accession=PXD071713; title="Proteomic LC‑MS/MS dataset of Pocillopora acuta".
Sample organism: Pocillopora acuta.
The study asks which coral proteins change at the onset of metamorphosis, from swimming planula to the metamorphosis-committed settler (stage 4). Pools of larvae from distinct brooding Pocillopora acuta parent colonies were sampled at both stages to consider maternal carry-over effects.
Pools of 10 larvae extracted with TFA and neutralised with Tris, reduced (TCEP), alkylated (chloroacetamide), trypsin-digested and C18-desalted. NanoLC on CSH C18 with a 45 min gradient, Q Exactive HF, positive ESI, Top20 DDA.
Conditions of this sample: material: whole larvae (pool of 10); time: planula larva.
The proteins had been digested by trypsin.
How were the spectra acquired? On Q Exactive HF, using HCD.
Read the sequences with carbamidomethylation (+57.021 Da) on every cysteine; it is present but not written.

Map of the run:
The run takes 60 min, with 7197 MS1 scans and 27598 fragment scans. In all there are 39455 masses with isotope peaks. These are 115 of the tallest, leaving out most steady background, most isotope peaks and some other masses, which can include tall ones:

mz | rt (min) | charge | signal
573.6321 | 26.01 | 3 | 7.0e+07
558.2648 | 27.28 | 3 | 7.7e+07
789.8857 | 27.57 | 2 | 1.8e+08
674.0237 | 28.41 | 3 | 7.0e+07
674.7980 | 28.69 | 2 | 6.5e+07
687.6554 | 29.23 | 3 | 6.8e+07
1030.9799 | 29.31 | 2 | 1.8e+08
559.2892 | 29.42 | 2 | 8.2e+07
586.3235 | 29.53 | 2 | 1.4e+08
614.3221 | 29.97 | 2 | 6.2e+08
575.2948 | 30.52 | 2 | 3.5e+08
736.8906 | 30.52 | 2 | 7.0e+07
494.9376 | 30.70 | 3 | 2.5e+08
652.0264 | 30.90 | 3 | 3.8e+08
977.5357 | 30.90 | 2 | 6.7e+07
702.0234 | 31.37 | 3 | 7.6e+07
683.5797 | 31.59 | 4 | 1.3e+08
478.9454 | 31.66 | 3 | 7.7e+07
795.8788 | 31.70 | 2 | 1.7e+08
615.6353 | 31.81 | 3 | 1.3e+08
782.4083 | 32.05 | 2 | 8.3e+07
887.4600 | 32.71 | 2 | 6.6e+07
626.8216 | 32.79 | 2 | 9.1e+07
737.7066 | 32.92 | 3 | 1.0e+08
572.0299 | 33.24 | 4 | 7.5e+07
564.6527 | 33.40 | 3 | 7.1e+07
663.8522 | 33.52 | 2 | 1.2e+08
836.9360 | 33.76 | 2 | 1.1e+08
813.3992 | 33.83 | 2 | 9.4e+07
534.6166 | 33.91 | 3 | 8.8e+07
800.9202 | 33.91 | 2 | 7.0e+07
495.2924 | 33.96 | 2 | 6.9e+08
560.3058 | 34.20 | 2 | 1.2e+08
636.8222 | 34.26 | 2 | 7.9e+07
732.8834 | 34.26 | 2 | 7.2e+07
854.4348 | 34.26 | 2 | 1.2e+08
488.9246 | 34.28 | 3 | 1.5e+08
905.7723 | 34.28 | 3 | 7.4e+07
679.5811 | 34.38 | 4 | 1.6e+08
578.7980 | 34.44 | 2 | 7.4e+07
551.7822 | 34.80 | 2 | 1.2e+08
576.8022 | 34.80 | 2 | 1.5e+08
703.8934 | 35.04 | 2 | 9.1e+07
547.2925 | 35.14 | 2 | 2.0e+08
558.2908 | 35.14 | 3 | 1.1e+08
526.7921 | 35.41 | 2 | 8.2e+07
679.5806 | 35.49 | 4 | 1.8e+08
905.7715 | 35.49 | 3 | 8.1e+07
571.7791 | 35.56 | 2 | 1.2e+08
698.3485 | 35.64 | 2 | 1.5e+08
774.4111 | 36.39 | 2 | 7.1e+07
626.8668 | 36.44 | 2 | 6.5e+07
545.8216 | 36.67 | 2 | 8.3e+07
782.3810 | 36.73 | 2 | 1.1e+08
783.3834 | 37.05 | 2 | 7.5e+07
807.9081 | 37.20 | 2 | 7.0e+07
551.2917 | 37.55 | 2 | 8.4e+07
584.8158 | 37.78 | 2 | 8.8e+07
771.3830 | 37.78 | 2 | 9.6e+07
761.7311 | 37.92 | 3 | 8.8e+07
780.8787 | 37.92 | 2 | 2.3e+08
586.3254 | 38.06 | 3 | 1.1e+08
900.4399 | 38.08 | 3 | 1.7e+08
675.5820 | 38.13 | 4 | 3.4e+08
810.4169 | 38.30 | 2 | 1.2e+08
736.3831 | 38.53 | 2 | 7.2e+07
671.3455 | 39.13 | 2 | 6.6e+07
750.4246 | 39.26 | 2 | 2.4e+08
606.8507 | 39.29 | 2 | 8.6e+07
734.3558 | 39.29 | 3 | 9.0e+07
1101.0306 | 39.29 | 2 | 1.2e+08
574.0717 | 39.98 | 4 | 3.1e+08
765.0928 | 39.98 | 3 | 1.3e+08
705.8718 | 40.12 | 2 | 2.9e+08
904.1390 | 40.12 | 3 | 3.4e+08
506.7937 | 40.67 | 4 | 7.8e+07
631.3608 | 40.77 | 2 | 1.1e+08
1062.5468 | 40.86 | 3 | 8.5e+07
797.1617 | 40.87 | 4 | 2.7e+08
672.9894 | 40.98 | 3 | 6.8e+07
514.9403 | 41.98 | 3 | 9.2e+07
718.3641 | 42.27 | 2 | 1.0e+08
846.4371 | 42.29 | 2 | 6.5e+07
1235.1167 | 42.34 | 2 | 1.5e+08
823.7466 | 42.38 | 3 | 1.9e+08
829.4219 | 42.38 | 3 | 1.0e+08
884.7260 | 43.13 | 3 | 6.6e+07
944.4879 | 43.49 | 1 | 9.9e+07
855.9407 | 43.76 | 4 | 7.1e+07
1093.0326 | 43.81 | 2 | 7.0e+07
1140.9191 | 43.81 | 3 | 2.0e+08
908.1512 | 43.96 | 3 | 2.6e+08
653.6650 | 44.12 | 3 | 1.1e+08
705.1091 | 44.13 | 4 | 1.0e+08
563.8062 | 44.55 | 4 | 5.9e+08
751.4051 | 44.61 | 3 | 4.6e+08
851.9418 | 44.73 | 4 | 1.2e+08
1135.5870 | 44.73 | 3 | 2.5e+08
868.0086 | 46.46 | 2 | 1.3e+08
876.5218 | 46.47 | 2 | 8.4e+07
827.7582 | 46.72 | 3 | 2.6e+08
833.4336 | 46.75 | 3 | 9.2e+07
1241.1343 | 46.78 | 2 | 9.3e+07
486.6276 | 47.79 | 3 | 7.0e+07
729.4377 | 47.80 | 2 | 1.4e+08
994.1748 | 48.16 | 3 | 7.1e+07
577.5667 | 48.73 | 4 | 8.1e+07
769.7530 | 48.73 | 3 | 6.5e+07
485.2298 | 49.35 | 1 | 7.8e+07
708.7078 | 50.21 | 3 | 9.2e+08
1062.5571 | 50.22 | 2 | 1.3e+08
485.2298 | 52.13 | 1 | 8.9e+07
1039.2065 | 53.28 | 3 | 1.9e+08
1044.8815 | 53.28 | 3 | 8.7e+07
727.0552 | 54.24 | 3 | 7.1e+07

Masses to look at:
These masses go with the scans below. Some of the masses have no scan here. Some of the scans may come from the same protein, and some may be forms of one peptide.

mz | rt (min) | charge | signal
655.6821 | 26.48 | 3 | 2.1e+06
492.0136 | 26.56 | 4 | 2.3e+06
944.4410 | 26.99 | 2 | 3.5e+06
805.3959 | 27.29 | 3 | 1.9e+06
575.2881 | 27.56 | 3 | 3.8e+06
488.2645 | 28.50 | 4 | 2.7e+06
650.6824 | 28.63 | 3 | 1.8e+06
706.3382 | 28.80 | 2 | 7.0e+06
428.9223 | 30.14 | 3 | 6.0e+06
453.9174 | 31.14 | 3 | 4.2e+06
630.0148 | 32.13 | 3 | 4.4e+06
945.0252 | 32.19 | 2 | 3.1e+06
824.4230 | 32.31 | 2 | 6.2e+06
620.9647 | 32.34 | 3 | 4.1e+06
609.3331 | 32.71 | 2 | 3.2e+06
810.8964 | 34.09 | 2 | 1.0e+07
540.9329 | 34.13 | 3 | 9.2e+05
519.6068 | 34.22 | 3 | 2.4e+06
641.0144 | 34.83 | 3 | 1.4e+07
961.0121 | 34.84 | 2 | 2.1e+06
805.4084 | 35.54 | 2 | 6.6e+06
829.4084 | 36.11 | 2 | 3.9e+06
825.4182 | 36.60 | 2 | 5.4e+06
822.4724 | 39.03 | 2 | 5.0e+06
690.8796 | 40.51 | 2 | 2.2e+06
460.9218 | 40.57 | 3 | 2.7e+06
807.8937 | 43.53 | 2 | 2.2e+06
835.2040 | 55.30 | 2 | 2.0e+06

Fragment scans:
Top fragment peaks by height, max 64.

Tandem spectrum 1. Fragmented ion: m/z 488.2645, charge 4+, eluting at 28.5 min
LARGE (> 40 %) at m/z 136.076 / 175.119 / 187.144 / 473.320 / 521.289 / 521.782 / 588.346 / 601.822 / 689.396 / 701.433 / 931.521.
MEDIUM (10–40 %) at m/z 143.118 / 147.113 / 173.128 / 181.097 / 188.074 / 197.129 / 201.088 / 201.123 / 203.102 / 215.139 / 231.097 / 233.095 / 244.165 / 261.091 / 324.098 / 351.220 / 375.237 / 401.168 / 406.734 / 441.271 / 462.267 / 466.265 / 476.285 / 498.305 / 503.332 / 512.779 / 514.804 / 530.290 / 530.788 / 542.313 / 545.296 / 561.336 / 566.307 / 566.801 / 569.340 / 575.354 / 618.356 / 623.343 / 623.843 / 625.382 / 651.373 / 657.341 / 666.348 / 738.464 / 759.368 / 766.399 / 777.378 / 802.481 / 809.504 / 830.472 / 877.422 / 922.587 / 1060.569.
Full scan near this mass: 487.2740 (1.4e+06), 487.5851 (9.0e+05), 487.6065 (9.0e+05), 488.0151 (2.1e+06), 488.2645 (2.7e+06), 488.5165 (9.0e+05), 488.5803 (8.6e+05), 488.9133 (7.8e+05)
What each peak is: y1 (175.119); y4 (473.320); y5 (588.346); y6 (701.433); y6^2 (351.220); y7 (830.472); y8 (931.521); y8^2 (466.265); y9^2 (530.290); b5 (545.296); b7 (777.378); y7-H2O^2 (406.734); y9-H2O^2 (521.289); y9-NH3^2 (521.782); b7-H2O (759.368); y9^2+i (530.788)
Best match: LKSDTMTLQTEIDGLKR picked at isotope +1
Assignment confidence: 95%

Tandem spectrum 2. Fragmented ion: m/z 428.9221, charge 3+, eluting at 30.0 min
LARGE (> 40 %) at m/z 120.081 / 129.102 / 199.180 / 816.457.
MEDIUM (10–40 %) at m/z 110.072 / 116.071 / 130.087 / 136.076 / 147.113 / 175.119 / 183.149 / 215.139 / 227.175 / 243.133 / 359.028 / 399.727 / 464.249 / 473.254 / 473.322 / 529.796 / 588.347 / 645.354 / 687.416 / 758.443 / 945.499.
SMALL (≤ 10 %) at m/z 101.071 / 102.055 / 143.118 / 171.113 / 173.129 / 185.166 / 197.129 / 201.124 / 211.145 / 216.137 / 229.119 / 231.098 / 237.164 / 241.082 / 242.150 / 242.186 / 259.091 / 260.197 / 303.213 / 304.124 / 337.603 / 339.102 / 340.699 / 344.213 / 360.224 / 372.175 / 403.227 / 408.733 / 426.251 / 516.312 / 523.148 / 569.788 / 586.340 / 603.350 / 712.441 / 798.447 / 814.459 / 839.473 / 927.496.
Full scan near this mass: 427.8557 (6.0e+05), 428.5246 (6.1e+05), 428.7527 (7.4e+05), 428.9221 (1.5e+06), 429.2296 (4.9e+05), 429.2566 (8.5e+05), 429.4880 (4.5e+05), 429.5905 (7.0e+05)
What each peak is: y1 (175.119); y2 (303.213); y4 (473.322); y4^2 (237.164); y5 (588.347); y6 (687.416); y6^2 (344.213); y7 (816.457); y7^2 (408.733); y8 (945.499); y8^2 (473.254); y9^2 (529.796); y10^2 (586.340); b2 (227.175); y7-H2O (798.447); y7-H2O^2 (399.727); y8-H2O (927.496); y8-H2O^2 (464.249); a2 (199.180); int GL-CO (143.118); int GL (171.113); int EV-CO (201.124); int IE-CO (215.139); int EV (229.119); int EE-CO (231.098); int EE-H2O (241.082); int LK (242.186); int IE (243.133); int EE (259.091); int IEE (372.175); E immonium (102.055)
Best match: LLIEEVDGLKR
Assignment confidence: 99%

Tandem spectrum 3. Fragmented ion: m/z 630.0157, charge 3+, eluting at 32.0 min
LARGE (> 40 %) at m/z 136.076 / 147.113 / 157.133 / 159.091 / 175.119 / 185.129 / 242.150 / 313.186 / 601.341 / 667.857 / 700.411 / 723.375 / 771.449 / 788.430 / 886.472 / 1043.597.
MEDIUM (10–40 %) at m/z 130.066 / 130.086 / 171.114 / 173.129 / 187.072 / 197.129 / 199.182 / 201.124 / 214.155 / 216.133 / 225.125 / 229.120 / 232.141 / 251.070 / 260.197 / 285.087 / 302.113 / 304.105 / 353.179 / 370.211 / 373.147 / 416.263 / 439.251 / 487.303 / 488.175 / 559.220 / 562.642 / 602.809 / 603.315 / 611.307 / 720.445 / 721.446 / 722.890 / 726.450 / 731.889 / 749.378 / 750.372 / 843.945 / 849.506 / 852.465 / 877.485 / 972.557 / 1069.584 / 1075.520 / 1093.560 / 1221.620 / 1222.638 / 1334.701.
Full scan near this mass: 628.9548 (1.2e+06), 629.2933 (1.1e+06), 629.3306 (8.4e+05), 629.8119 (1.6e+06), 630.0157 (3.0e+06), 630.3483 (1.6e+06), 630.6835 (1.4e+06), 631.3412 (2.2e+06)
What each peak is: y1 (147.113); y2 (260.197); y7 (877.485); y7^2 (439.251); y9 (1093.560); y10 (1221.620); y10^2 (611.307); y11 (1334.701); y11^2 (667.857); y12^2 (731.889); y13^2 (788.430); y14^2 (852.465); b2 (185.129); b3 (313.186); y1-NH3 (130.086); y10-NH3^2 (602.809); y12-H2O^2 (722.890); y12-NH3^2 (723.375); y14-NH3^2 (843.945); a2 (157.133); int QIQ (370.211); y10-NH3^2+i (603.315)
Best match: ALQIQIQTDGFRQEIK
Assignment confidence: 99%

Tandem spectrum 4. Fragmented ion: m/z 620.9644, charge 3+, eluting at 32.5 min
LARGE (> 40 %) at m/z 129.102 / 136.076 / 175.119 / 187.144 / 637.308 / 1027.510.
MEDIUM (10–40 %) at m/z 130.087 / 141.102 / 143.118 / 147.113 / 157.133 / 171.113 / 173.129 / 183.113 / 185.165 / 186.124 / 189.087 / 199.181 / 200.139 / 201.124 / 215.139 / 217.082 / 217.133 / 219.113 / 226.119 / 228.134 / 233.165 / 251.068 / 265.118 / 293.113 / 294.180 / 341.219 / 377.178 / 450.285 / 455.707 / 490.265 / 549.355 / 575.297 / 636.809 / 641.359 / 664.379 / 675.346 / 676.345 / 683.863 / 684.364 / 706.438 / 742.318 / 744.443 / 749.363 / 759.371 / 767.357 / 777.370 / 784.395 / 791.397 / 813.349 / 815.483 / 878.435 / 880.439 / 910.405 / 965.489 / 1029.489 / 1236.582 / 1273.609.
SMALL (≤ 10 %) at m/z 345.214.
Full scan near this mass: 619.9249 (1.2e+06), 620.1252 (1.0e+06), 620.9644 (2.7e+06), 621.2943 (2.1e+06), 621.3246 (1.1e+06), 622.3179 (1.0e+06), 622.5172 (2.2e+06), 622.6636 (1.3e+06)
What each peak is: y1 (175.119); y3 (377.178); y4 (490.265); y5 (676.345); y7 (878.435); y10 (1236.582); y11^2 (675.346); y13^2 (784.395); b2 (293.113); y6-H2O (759.371); b13-NH3^2 (777.370); a2 (265.118); Y immonium (136.076)
Best match: YEAFIDDKTTWISDR picked at isotope +1
Assignment confidence: 90%

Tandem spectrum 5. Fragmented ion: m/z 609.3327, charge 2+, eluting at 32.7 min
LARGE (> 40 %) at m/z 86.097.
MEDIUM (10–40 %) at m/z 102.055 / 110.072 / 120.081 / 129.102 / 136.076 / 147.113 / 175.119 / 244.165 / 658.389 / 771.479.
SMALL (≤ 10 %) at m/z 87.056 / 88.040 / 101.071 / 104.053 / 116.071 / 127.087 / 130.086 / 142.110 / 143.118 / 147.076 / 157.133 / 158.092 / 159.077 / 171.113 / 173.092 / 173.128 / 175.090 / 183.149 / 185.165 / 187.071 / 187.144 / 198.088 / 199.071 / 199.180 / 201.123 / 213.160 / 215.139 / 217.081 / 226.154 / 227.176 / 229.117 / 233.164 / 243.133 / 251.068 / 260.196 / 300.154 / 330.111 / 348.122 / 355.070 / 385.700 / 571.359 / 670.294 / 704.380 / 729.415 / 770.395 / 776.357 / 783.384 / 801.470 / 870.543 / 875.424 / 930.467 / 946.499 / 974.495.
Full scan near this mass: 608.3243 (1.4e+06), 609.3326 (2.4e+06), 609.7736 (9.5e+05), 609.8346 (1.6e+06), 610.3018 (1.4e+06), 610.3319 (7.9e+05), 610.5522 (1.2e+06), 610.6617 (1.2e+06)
What each peak is: y1 (175.119); y5 (571.359); y6 (658.389); y7 (771.479); y8 (870.543); b2 (217.081); b3 (348.122); b9 (930.467); y1-NH3 (158.092); b2-H2O (199.071); b3-H2O (330.111); a1 (102.055); L/I immonium (86.097); M immonium (104.053)
Best match: ESMVISPSVLR
Assignment confidence: 99%

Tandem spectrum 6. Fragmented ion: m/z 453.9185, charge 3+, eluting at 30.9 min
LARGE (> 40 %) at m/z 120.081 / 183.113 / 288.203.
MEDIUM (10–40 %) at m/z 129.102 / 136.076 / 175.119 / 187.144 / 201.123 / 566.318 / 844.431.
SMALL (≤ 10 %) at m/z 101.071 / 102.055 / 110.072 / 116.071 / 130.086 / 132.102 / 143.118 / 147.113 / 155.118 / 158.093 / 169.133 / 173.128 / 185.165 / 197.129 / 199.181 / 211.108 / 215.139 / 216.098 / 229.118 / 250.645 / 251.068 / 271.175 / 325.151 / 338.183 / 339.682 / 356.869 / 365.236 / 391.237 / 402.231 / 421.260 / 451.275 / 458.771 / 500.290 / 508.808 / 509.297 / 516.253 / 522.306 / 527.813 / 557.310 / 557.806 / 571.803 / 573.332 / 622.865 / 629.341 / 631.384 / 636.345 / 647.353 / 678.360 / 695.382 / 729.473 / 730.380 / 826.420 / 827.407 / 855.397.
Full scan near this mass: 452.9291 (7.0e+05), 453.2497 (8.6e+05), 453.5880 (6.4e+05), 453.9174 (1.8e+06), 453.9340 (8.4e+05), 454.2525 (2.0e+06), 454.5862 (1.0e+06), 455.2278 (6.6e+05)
What each peak is: y1 (175.119); y2 (288.203); y4 (500.290); y4^2 (250.645); y5 (647.353); y6^2 (402.231); y7^2 (458.771); y8^2 (509.297); y9^2 (566.318); b2 (229.118); y1-NH3 (158.093); y2-NH3 (271.175); y5-H2O (629.341); y9-H2O^2 (557.310); y9-NH3^2 (557.806); b2-H2O (211.108); b3-H2O (325.151); b6-H2O (695.382); a1 (102.055); a2 (201.123); int TL-CO (187.144); int TL-H2O (197.129); int TL (215.139); int NT (216.098); int RFPD (516.253); F immonium (120.081)
Best match: EVNTLRFPDIR
Assignment confidence: 99%

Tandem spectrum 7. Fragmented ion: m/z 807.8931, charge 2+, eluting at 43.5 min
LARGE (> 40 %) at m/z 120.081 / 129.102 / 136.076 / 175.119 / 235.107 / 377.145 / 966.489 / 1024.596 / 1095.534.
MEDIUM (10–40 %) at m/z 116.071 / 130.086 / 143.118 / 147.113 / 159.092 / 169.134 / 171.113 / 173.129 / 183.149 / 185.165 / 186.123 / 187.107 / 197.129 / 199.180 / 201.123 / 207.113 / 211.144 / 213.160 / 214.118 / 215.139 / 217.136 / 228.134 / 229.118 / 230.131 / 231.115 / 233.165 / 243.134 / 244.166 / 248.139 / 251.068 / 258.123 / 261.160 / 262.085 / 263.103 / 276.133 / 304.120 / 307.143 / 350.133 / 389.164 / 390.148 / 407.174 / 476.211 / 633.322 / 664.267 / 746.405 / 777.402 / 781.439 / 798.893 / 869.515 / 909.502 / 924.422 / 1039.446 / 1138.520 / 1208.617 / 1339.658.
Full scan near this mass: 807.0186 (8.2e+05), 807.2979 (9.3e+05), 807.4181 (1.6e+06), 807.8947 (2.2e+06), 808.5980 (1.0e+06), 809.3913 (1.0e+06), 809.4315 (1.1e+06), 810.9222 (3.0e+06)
What each peak is: y1 (175.119); y5 (633.322); y6 (746.405); y8 (966.489); y9 (1095.534); y10 (1208.617); y11 (1339.658); b2 (276.133); b3 (407.174); b2-H2O (258.123); b3-H2O (389.164); b3-NH3 (390.148); a2 (248.139); prec-H2O^2 (798.893); int EGY (350.133); F immonium (120.081); Y immonium (136.076)
Best match: QFMIEGYLTEIDR
Assignment confidence: 99%

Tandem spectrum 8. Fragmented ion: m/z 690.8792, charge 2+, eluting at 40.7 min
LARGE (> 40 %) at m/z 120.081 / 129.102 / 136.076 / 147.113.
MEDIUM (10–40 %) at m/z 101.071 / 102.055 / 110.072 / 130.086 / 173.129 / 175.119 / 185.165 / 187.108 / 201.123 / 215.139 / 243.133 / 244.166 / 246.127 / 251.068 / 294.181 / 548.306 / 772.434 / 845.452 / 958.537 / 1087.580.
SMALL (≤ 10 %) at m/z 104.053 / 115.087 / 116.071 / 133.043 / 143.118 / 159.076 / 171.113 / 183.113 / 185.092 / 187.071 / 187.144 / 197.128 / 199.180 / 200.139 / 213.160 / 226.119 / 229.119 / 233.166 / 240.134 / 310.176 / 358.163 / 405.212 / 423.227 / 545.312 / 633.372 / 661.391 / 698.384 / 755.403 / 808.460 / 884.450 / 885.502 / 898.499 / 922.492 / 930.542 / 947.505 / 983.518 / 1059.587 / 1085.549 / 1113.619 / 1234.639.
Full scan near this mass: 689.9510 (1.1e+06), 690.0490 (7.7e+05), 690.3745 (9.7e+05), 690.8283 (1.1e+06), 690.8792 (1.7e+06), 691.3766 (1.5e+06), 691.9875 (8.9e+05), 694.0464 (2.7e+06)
What each peak is: y1 (147.113); y2 (294.181); y3 (423.227); y10^2 (633.372); b2 (187.071); b6 (698.384); b7 (845.452); b8 (958.537); b9 (1087.580); b10 (1234.639); y1-H2O (129.102); y1-NH3 (130.086); y3-H2O (405.212); a2 (159.076); a8 (930.542); a9 (1059.587); E immonium (102.055); F immonium (120.081)
Best match: DALRLEFIEFK
Assignment confidence: 99%

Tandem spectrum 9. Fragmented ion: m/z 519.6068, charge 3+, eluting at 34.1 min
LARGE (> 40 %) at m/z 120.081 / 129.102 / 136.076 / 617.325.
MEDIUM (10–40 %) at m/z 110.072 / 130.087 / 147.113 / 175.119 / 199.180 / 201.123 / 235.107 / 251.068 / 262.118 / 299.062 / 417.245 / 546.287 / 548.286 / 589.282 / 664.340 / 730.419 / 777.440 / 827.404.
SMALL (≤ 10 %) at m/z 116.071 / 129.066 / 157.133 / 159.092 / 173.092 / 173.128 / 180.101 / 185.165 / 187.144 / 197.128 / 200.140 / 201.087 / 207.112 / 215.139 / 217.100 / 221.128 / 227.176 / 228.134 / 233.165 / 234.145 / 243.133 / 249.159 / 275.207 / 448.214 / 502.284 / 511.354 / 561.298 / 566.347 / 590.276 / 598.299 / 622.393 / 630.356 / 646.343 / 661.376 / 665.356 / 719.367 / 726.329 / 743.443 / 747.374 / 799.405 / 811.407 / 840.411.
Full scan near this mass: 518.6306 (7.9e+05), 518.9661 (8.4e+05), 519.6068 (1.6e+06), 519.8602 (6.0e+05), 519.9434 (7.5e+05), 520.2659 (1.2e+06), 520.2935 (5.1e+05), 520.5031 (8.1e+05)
What each peak is: y1 (175.119); y3 (417.245); y4 (546.287); y5 (617.325); y11^2 (646.343); b6 (664.340); b7 (827.404); a7 (799.405); H immonium (110.072); Y immonium (136.076)
Best match: QHLIDGYLAEIER
Assignment confidence: 99%

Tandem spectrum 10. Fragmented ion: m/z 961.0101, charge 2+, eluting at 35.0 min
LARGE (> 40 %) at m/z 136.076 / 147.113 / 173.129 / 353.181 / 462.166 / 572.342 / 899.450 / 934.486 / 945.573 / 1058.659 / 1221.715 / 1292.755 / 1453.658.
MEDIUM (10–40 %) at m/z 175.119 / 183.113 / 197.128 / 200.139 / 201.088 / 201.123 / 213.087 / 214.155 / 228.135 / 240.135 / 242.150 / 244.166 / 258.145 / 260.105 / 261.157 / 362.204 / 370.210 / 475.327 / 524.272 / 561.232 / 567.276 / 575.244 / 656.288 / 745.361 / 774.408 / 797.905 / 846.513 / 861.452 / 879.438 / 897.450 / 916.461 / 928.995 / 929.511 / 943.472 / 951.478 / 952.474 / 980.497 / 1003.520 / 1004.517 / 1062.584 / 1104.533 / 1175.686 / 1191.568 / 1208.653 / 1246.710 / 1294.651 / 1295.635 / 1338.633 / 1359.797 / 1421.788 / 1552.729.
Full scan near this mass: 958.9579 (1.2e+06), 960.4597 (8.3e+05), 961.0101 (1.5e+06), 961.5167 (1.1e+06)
What each peak is: y1 (147.113); y4 (475.327); y8 (945.573); y9 (1058.659); y10 (1221.715); y11 (1292.755); y12 (1421.788); b2 (201.123); b3 (258.145); b2-H2O (183.113); b3-H2O (240.135); b16-NH3^2 (879.438); a2 (173.129); Y immonium (136.076)
Best match: SLGNQEAYLVEIESLKK
Assignment confidence: 90%
Probable co-eluting peptide: VCSDVIALKPDVVFTEK/2 at m/z 960.51, with b2 (260.105); b4 (462.166); y4 (524.272); b7 (745.361); y8 (934.486); y9 (1062.584); y11 (1246.710); y12 (1359.797)

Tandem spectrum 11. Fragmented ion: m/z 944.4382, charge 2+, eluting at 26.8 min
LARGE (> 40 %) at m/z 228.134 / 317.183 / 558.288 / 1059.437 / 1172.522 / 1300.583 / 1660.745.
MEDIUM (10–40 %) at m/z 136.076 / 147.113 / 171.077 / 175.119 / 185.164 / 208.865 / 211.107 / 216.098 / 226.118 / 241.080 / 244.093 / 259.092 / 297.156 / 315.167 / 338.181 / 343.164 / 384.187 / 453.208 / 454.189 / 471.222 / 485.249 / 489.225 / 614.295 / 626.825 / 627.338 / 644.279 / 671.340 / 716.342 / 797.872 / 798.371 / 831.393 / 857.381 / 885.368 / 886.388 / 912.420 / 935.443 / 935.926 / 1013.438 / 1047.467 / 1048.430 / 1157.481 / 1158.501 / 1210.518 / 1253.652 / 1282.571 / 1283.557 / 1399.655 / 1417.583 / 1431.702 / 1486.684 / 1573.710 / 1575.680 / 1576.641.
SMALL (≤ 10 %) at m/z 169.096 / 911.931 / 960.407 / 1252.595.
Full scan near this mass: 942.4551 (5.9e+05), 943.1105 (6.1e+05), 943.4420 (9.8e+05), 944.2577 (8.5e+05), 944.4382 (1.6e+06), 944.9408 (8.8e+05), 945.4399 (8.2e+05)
What each peak is: y1 (175.119); y2 (338.181); y3 (485.249); y4 (614.295); y6 (857.381); y8 (1059.437); y9 (1172.522); y10 (1300.583); y11 (1399.655); y12 (1486.684); y13 (1573.710); y14 (1660.745); b2 (228.134); b3 (315.167); b5 (489.225); y10-H2O (1282.571); y10-NH3 (1283.557); y15-NH3^2 (886.388); b2-NH3 (211.107); b3-H2O (297.156); b4-H2O (384.187); b5-H2O (471.222); prec-H2O^2 (935.443); prec-NH3^2 (935.926); int QS (216.098); int EE-H2O (241.080); int NE (244.093); int EE (259.092); Y immonium (136.076)
Best match: VQSSSVQLDSNEEFYR
Assignment confidence: 99%

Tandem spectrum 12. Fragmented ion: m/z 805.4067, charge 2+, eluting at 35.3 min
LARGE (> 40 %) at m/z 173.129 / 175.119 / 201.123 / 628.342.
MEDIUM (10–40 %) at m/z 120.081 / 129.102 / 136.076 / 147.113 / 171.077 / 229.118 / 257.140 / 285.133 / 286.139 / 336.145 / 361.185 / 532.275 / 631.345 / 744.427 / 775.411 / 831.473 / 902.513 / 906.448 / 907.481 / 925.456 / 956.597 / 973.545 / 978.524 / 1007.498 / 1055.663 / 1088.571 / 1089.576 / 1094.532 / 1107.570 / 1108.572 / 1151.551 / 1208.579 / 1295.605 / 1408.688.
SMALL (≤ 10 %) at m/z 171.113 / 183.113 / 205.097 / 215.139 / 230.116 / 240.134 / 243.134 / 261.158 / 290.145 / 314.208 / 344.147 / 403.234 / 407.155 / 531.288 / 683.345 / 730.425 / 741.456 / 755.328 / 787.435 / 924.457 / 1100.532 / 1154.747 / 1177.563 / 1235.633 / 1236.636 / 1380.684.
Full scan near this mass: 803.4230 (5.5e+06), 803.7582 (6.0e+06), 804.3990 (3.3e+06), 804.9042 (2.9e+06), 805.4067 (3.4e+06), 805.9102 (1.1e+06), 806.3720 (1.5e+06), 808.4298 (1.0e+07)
What each peak is: y1 (175.119); y2 (290.145); y3 (403.234); y4 (532.275); y5 (631.345); y6 (744.427); y7 (907.481); y8 (978.524); y9 (1107.570); y10 (1235.633); b2 (229.118); b3 (286.139); y9-H2O (1089.576); a2 (201.123); Y immonium (136.076); y9+i (1108.572); y10+i (1236.636)
Best match: DLGSQEAYLVEIDR picked at isotope +2
Assignment confidence: 99%

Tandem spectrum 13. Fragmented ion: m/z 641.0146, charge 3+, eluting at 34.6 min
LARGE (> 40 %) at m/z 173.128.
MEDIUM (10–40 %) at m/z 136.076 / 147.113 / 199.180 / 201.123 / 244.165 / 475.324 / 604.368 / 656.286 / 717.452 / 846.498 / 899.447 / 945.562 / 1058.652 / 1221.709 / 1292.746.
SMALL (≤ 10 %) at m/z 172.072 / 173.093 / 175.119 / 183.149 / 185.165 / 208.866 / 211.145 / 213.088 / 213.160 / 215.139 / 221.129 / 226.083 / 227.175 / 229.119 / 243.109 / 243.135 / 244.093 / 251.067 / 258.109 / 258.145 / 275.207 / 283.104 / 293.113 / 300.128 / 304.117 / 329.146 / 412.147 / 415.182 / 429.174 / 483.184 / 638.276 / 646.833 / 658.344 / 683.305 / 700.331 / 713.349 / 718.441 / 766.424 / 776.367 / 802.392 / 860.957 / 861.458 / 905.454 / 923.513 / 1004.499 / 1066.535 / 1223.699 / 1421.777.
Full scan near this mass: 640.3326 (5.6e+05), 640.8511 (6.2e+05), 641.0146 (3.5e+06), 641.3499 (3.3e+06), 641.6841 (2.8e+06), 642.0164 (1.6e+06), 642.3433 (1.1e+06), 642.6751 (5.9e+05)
Same neutral mass as scan 10, at another charge and at about the same time. The peaks in common include that scan's b3, y1, y4, y8, y9, y10, y11 and y12.
What each peak is: y1 (147.113); y2 (275.207); y4 (475.324); y5 (604.368); y6 (717.452); y7 (846.498); y8 (945.562); y9 (1058.652); y10 (1221.709); y11 (1292.746); y12 (1421.777); y15^2 (860.957); b2 (201.123); b3 (258.145); b7 (700.331); y13-H2O^2 (766.424); b7-NH3 (683.305); a2 (173.128); int GN (172.072); int LV-CO (185.165); int LV (213.160); int EI-CO (215.139); int VE (229.119); int NQ (243.109); int EI (243.135); int QE (258.109); int GNQ (300.128); int QEA (329.146); int GNQE (429.174); Y immonium (136.076); y15^2+i (861.458)
Best match: SLGNQEAYLVEIESLKK
Assignment confidence: 99%

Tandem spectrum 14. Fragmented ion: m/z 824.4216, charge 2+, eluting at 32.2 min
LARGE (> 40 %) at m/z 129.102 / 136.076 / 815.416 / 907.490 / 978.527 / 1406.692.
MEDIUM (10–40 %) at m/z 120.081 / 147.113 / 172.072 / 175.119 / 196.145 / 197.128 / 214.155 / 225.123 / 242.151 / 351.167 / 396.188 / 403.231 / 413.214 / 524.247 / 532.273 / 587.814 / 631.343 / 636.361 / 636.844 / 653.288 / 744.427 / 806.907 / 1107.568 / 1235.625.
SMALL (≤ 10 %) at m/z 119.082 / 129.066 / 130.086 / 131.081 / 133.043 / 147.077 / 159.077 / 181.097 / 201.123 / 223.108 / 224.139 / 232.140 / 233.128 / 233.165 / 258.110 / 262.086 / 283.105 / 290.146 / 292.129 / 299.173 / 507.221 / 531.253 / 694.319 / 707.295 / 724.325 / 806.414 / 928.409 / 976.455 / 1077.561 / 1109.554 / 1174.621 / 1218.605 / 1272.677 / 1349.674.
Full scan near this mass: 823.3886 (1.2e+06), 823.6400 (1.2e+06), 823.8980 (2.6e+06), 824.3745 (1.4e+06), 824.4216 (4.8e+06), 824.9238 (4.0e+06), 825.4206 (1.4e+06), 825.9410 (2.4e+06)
What each peak is: y1 (175.119); y2 (290.146); y3 (403.231); y4 (532.273); y5 (631.343); y6 (744.427); y7 (907.490); y8 (978.527); y9 (1107.568); y10 (1235.625); y11 (1349.674); y12 (1406.692); b2 (242.151); b3 (299.173); b4 (413.214); y10-NH3 (1218.605); b2-H2O (224.139); b2-NH3 (225.123); b4-NH3 (396.188); b5-NH3 (524.247); b6-NH3 (653.288); b7-NH3 (724.325); a2 (214.155); prec-H2O^2 (815.416); int GN (172.072); int QE (258.110); Y immonium (136.076)
Best match: QLGNQEAYLVEIDR
Assignment confidence: 99%

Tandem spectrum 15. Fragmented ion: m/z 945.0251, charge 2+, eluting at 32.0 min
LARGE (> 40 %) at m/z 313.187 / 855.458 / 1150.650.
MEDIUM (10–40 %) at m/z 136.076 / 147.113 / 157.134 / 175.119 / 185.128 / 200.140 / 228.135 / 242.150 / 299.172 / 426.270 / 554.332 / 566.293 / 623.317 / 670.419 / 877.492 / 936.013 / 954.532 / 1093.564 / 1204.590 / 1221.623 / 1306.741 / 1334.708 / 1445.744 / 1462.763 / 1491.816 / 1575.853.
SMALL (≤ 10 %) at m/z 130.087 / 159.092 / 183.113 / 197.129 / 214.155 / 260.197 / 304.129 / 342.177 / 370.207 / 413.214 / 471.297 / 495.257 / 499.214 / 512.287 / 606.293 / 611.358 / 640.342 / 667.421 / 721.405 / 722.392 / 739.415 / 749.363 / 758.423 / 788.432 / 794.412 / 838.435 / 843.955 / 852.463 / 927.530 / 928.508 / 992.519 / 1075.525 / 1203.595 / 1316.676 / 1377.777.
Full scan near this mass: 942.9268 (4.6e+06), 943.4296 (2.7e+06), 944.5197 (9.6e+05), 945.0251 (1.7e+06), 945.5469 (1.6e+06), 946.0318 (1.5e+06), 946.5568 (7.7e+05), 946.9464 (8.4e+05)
What each peak is: y1 (147.113); y2 (260.197); y7 (877.492); y8 (992.519); y9 (1093.564); y10 (1221.623); y11 (1334.708); y12 (1462.763); y13 (1575.853); y13^2 (788.432); y14^2 (852.463); b2 (185.128); b3 (313.187); b4 (426.270); b5 (554.332); b6 (667.421); y1-NH3 (130.087); y10-NH3 (1204.590); y12-NH3 (1445.744); y14-NH3^2 (843.955); a2 (157.134); prec-NH3^2 (936.013); int LQ-CO (214.155); int LQ (242.150); int QIQ (370.207)
Best match: ALQIQIQTDGFRQEIK picked at isotope +1
Assignment confidence: 99%

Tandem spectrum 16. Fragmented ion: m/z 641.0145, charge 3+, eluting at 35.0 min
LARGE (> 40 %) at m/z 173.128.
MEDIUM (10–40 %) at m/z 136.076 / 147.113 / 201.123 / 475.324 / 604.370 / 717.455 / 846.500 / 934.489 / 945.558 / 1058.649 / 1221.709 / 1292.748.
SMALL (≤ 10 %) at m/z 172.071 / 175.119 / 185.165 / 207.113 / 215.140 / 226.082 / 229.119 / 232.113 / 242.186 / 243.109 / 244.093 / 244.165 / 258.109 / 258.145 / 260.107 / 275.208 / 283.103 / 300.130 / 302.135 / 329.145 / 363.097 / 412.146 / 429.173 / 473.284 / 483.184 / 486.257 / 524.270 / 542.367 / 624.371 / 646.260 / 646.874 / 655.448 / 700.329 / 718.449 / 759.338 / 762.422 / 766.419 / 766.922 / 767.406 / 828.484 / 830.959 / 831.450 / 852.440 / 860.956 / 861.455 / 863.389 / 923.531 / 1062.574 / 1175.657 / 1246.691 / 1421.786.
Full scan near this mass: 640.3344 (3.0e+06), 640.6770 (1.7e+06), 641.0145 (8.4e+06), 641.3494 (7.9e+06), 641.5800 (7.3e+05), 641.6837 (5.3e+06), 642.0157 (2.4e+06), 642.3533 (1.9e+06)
Same precursor as scan 13 and at about the same time. Shared peaks include that scan's y6, y7, y8, y9, y10, y11, y12 and y15^2.
What each peak is: y1 (147.113); y2 (275.208); y4 (475.324); y5 (604.370); y6 (717.455); y7 (846.500); y8 (945.558); y8^2 (473.284); y9 (1058.649); y10 (1221.709); y11 (1292.748); y11^2 (646.874); y12 (1421.786); y15^2 (860.956); b2 (201.123); b3 (258.145); b7 (700.329); b8 (863.389); y7-H2O (828.484); y13-H2O^2 (766.419); y13-NH3^2 (766.922); y15-NH3^2 (852.440); a2 (173.128); int GN (172.071); int VE (229.119); int LK (242.186); int NQ (243.109); int QE (258.109); int GNQ (300.130); int QEA (329.145); int GNQE (429.173); Y immonium (136.076); y15^2+i (861.455)
Best match: SLGNQEAYLVEIESLKK
Assignment confidence: 99%

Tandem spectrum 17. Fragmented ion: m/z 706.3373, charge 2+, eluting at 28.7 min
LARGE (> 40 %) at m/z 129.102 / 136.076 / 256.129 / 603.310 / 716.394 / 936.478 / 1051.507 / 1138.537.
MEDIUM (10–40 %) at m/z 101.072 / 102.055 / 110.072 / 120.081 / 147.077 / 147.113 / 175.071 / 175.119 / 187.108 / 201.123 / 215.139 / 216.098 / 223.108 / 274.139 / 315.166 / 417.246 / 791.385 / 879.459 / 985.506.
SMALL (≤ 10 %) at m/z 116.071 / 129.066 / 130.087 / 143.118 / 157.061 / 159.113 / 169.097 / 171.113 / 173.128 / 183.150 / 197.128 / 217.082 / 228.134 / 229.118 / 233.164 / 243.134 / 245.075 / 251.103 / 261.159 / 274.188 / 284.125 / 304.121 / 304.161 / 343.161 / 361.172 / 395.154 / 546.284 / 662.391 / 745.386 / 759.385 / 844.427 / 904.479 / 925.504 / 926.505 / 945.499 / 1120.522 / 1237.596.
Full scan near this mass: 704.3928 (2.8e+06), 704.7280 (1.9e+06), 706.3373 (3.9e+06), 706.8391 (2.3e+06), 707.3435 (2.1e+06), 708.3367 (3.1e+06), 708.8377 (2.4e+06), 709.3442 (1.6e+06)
What each peak is: y1 (175.119); y2 (304.161); y3 (417.246); y4 (546.284); y5 (603.310); y6 (716.394); y7 (879.459); y8 (936.478); y9 (1051.507); y10 (1138.537); y11 (1237.596); b2 (175.071); b3 (274.139); b4 (361.172); y10-H2O (1120.522); b2-H2O (157.061); b3-H2O (256.129); b4-H2O (343.161); a2 (147.077); int LG-CO (143.118); int SV-CO (159.113); int SV-H2O (169.097); int LG (171.113); int SV (187.108); int EI-CO (215.139); int EI (243.134); E immonium (102.055); Y immonium (136.076)
Best match: SSVSDGYLGEIER
Assignment confidence: 99%

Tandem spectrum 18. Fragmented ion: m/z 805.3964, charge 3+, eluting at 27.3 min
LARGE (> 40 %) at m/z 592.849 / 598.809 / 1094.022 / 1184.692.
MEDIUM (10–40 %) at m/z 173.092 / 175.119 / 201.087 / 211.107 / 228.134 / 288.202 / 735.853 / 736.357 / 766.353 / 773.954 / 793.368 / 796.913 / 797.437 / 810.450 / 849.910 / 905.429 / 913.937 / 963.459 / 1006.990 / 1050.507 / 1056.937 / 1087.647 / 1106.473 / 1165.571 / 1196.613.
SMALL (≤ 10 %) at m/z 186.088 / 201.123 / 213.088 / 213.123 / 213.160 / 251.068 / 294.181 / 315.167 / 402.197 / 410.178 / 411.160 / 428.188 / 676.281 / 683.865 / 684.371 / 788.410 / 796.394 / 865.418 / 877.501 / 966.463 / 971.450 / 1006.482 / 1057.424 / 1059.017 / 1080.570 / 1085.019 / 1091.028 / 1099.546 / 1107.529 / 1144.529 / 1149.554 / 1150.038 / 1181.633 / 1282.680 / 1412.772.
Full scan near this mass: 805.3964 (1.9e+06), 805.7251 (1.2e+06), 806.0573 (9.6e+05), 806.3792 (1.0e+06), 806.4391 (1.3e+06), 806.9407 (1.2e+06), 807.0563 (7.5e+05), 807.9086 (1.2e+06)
Against scan 11, this peptide measures about 526.31 Da heavier. Shared peaks include scan 11's b2, b3 and y1.
What each peak is: y1 (175.119); y2 (288.202); y11^2 (735.853); y12^2 (793.368); y13^2 (849.910); y14^2 (913.937); y16^2 (1006.990); y17^2 (1050.507); y18^2 (1094.022); b2 (228.134); b3 (315.167); b4 (402.197); y14-NH3^2 (905.429); y18-H2O^2 (1085.019); b2-NH3 (211.107); y11^2+i (736.357)
Best match: VQSSSVQLDSNEEFYRQEIR
Assignment confidence: 90%

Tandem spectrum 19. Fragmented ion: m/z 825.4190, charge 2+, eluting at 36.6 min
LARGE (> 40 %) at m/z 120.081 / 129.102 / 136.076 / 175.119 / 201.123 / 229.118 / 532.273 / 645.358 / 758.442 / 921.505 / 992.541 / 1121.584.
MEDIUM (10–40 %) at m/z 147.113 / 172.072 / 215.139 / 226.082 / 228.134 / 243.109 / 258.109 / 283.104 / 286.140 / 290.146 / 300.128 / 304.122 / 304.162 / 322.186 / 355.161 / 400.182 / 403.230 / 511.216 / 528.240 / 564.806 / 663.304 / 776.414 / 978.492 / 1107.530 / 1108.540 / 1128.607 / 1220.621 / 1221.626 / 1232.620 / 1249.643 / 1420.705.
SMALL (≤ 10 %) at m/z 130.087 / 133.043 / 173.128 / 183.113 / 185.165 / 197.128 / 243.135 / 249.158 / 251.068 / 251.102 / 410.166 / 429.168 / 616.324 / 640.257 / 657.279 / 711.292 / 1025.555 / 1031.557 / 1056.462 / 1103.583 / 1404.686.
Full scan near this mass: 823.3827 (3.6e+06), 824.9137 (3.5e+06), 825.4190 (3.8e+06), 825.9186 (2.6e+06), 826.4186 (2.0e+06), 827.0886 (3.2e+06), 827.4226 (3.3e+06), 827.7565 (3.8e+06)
What each peak is: y1 (175.119); y2 (290.146); y3 (403.230); y4 (532.273); y5 (645.358); y6 (758.442); y7 (921.505); y8 (992.541); y9 (1121.584); y10 (1249.643); y12 (1420.705); b2 (229.118); b3 (286.140); b4 (400.182); b5 (528.240); b6 (657.279); y9-H2O (1103.583); y10-NH3 (1232.620); y10-H2O^2 (616.324); b5-NH3 (511.216); b6-NH3 (640.257); b7-NH3 (711.292); a2 (201.123); int GN (172.072); int IE-CO (215.139); int NQ (243.109); int IE (243.135); int QE (258.109); Y immonium (136.076)
Best match: DLGNQEAYLIEIDR picked at isotope +1
Assignment confidence: 99%

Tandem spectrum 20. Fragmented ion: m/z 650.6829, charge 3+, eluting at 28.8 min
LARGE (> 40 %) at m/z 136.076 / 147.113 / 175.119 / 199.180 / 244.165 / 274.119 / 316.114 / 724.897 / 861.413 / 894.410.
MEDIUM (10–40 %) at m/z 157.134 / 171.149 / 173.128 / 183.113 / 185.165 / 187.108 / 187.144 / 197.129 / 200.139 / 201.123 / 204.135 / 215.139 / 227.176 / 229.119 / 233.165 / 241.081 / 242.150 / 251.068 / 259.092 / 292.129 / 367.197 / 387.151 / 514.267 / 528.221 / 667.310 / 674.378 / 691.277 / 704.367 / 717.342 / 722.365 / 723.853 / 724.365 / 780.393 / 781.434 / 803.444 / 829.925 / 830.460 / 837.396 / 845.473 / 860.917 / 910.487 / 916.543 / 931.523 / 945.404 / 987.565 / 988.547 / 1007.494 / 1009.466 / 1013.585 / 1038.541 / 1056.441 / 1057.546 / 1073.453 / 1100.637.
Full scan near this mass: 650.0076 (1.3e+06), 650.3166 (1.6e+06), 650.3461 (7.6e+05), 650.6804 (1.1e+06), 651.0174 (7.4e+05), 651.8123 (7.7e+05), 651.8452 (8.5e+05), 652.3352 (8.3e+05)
What each peak is: y1 (175.119); y7 (830.460); y8 (931.523); y3-NH3^2 (200.139)
Best match: LKSDTMTLQTEIDGLKR picked at isotope +1
Assignment confidence: 50%
Alternative assignments: another sequence or form (50%)

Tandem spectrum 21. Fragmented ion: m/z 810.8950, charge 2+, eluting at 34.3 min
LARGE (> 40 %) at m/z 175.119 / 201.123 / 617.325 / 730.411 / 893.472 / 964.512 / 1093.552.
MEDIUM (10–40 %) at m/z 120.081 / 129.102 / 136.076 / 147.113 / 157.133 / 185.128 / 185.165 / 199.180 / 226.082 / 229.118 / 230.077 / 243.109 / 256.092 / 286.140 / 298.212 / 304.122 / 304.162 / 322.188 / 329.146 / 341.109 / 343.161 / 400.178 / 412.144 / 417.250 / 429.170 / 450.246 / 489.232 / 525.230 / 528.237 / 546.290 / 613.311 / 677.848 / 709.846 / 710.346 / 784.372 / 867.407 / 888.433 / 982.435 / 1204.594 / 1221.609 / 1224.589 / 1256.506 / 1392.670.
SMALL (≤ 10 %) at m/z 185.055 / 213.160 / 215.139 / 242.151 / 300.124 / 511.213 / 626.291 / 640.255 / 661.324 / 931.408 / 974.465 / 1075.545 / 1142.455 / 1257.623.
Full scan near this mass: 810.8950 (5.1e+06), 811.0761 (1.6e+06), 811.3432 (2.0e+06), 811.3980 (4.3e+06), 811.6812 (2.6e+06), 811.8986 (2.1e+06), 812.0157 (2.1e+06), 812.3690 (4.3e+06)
What each peak is: y1 (175.119); y2 (304.162); y4 (546.290); y5 (617.325); y6 (730.411); y7 (893.472); y8 (964.512); y9 (1093.552); y10 (1221.609); y12 (1392.670); b2 (229.118); b3 (286.140); b4 (400.178); b5 (528.237); y9-H2O (1075.545); y10-NH3 (1204.594); b5-NH3 (511.213); b6-NH3 (640.255); a2 (201.123); int LA-CO (157.133); int LA (185.128); int NQ (243.109); int QEA (329.146); int GNQE (429.170); Y immonium (136.076)
Best match: DLGNQEAYLAEIER
Assignment confidence: 99%

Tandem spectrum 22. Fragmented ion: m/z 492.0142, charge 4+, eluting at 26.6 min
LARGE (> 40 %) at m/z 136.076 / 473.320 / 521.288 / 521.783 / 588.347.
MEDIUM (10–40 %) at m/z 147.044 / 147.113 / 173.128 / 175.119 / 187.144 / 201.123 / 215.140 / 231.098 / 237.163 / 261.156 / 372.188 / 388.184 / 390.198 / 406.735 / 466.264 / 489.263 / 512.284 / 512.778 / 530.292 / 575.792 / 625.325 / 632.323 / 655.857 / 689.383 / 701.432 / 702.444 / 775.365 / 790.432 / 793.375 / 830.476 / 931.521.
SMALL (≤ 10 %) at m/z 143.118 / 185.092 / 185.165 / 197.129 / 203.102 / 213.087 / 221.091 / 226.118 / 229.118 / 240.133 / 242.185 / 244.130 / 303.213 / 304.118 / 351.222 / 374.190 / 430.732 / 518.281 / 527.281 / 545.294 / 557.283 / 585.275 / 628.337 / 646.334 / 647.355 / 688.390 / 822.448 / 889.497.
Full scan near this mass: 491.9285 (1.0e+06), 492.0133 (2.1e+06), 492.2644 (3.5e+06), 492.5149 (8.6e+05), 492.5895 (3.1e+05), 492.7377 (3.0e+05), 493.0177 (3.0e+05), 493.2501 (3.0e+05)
What each peak is: y1 (175.119); y2 (303.213); y4 (473.320); y4^2 (237.163); y5 (588.347); y6 (701.432); y6^2 (351.222); y7 (830.476); y8 (931.521); y8^2 (466.264); y9^2 (530.292); b2 (242.185); b5 (545.294); b7 (793.375); b14^2 (775.365); y7-H2O^2 (406.735); y9-H2O^2 (521.288); y9-NH3^2 (521.783); b5-H2O (527.281); b7-H2O^2 (388.184); int TL-CO (187.144); int TL-H2O (197.129); int ID-CO (201.123); int TE-CO (203.102); int TE-H2O (213.087); int TL (215.140); int ID (229.118); int TE (231.098)
Best match: LKSDTM(ox)TLQTEIDGLKR
Assignment confidence: 99%

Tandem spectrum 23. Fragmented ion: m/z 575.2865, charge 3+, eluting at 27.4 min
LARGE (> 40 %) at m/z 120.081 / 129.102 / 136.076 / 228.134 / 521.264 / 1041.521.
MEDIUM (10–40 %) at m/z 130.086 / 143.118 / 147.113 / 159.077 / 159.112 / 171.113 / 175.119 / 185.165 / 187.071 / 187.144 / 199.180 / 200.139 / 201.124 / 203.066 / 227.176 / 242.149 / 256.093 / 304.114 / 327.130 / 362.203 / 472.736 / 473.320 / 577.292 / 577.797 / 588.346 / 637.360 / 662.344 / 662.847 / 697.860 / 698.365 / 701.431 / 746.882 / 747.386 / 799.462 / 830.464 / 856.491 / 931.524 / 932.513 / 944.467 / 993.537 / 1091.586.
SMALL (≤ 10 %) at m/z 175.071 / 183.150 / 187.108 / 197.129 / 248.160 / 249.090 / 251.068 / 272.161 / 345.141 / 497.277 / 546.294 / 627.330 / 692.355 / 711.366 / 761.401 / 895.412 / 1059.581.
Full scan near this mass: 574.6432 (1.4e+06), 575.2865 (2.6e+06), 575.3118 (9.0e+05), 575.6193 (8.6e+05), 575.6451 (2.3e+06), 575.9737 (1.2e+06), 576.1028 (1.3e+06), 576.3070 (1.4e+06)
Compared with scan 22, this peptide measures about 241.19 Da lighter. Recurring here: scan 22's y1, y4, y5, y6 and y8.
What each peak is: y1 (175.119); y4 (473.320); y5 (588.346); y6 (701.431); y8 (931.524); y9 (1059.581); y11^2 (637.360); y13^2 (761.401); b2 (203.066); b3 (304.114); y3-NH3^2 (200.139); a2 (175.071)
Best match: SDTM(ox)TLQTEIDGLKR
Assignment confidence: 99%

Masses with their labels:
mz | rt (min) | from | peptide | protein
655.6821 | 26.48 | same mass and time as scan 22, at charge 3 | LKSDTM(ox)TLQTEIDGLKR | Uncharacterized protein (A0A3M6V481)
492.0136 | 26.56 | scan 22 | LKSDTM(ox)TLQTEIDGLKR | Uncharacterized protein (A0A3M6V481)
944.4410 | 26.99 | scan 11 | VQSSSVQLDSNEEFYR | Uncharacterized protein (A0A3M6V481)
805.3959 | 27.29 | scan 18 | VQSSSVQLDSNEEFYRQEIR | Uncharacterized protein (A0A3M6V481)
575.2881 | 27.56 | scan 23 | SDTM(ox)TLQTEIDGLKR | Uncharacterized protein (A0A3M6V481)
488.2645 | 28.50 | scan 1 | LKSDTMTLQTEIDGLKR picked at isotope +1 | Uncharacterized protein (A0A3M6V481)
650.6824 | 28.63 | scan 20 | LKSDTMTLQTEIDGLKR picked at isotope +1 (uncertain) | Uncharacterized protein (A0A3M6V481), if the peptide is right
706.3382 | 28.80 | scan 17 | SSVSDGYLGEIER | Uncharacterized protein (A0A3M6V481)
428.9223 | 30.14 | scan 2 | LLIEEVDGLKR | Uncharacterized protein (A0A3M6V481)
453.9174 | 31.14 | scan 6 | EVNTLRFPDIR | Uncharacterized protein (A0A3M6V481)
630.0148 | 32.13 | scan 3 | ALQIQIQTDGFRQEIK | Uncharacterized protein (A0A3M6V481)
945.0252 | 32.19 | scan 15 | ALQIQIQTDGFRQEIK picked at isotope +1 | Uncharacterized protein (A0A3M6V481)
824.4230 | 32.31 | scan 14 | QLGNQEAYLVEIDR | Uncharacterized protein (A0A3M6V481)
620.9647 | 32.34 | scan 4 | YEAFIDDKTTWISDR picked at isotope +1 | Lipoxygenase domain-containing protein (A0AAU9X1T8)
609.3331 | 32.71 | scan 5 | ESMVISPSVLR | Uncharacterized protein (A0A3M6V481)
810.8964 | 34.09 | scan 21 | DLGNQEAYLAEIER | Uncharacterized protein (A0A3M6V481)
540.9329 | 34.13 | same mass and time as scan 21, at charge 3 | DLGNQEAYLAEIER | Uncharacterized protein (A0A3M6V481)
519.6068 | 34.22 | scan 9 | QHLIDGYLAEIER | Uncharacterized protein (A0A3M6V481)
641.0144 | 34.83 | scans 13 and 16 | SLGNQEAYLVEIESLKK | Uncharacterized protein (A0A3M6V481)
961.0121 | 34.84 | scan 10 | SLGNQEAYLVEIESLKK | Uncharacterized protein (A0A3M6V481)
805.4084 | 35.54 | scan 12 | DLGSQEAYLVEIDR picked at isotope +2 | Uncharacterized protein (A0A3M6V481)
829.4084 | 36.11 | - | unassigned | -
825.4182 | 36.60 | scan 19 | DLGNQEAYLIEIDR picked at isotope +1 | Uncharacterized protein (A0A3M6V481)
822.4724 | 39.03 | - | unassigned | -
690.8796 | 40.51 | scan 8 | DALRLEFIEFK | Uncharacterized protein (A0A3M6V481)
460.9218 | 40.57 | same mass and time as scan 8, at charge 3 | DALRLEFIEFK | Uncharacterized protein (A0A3M6V481)
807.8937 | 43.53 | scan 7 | QFMIEGYLTEIDR | Uncharacterized protein (A0A3M6V481)
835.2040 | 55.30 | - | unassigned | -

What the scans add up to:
- Scans 1, 2, 3, 5, 6, 7, 8, 9, 10, 11, 12, 13, 14, 15, 16, 17, 18, 19, 21, 22 and 23: 17 peptides of Uncharacterized protein (pdam_00014282, A0A3M6V481, Pocillopora damicornis). These scans cover residues 441-460, 469-485, 575-587, 765-777, 810-820, 874-886, 934-949, 964-974, 1059-1072, 1076-1086, 1161-1177, 1365-1378, 1467-1480, 1569-1582 and 1689-1699 of its 2086 residues. Scan 20 may belong here too.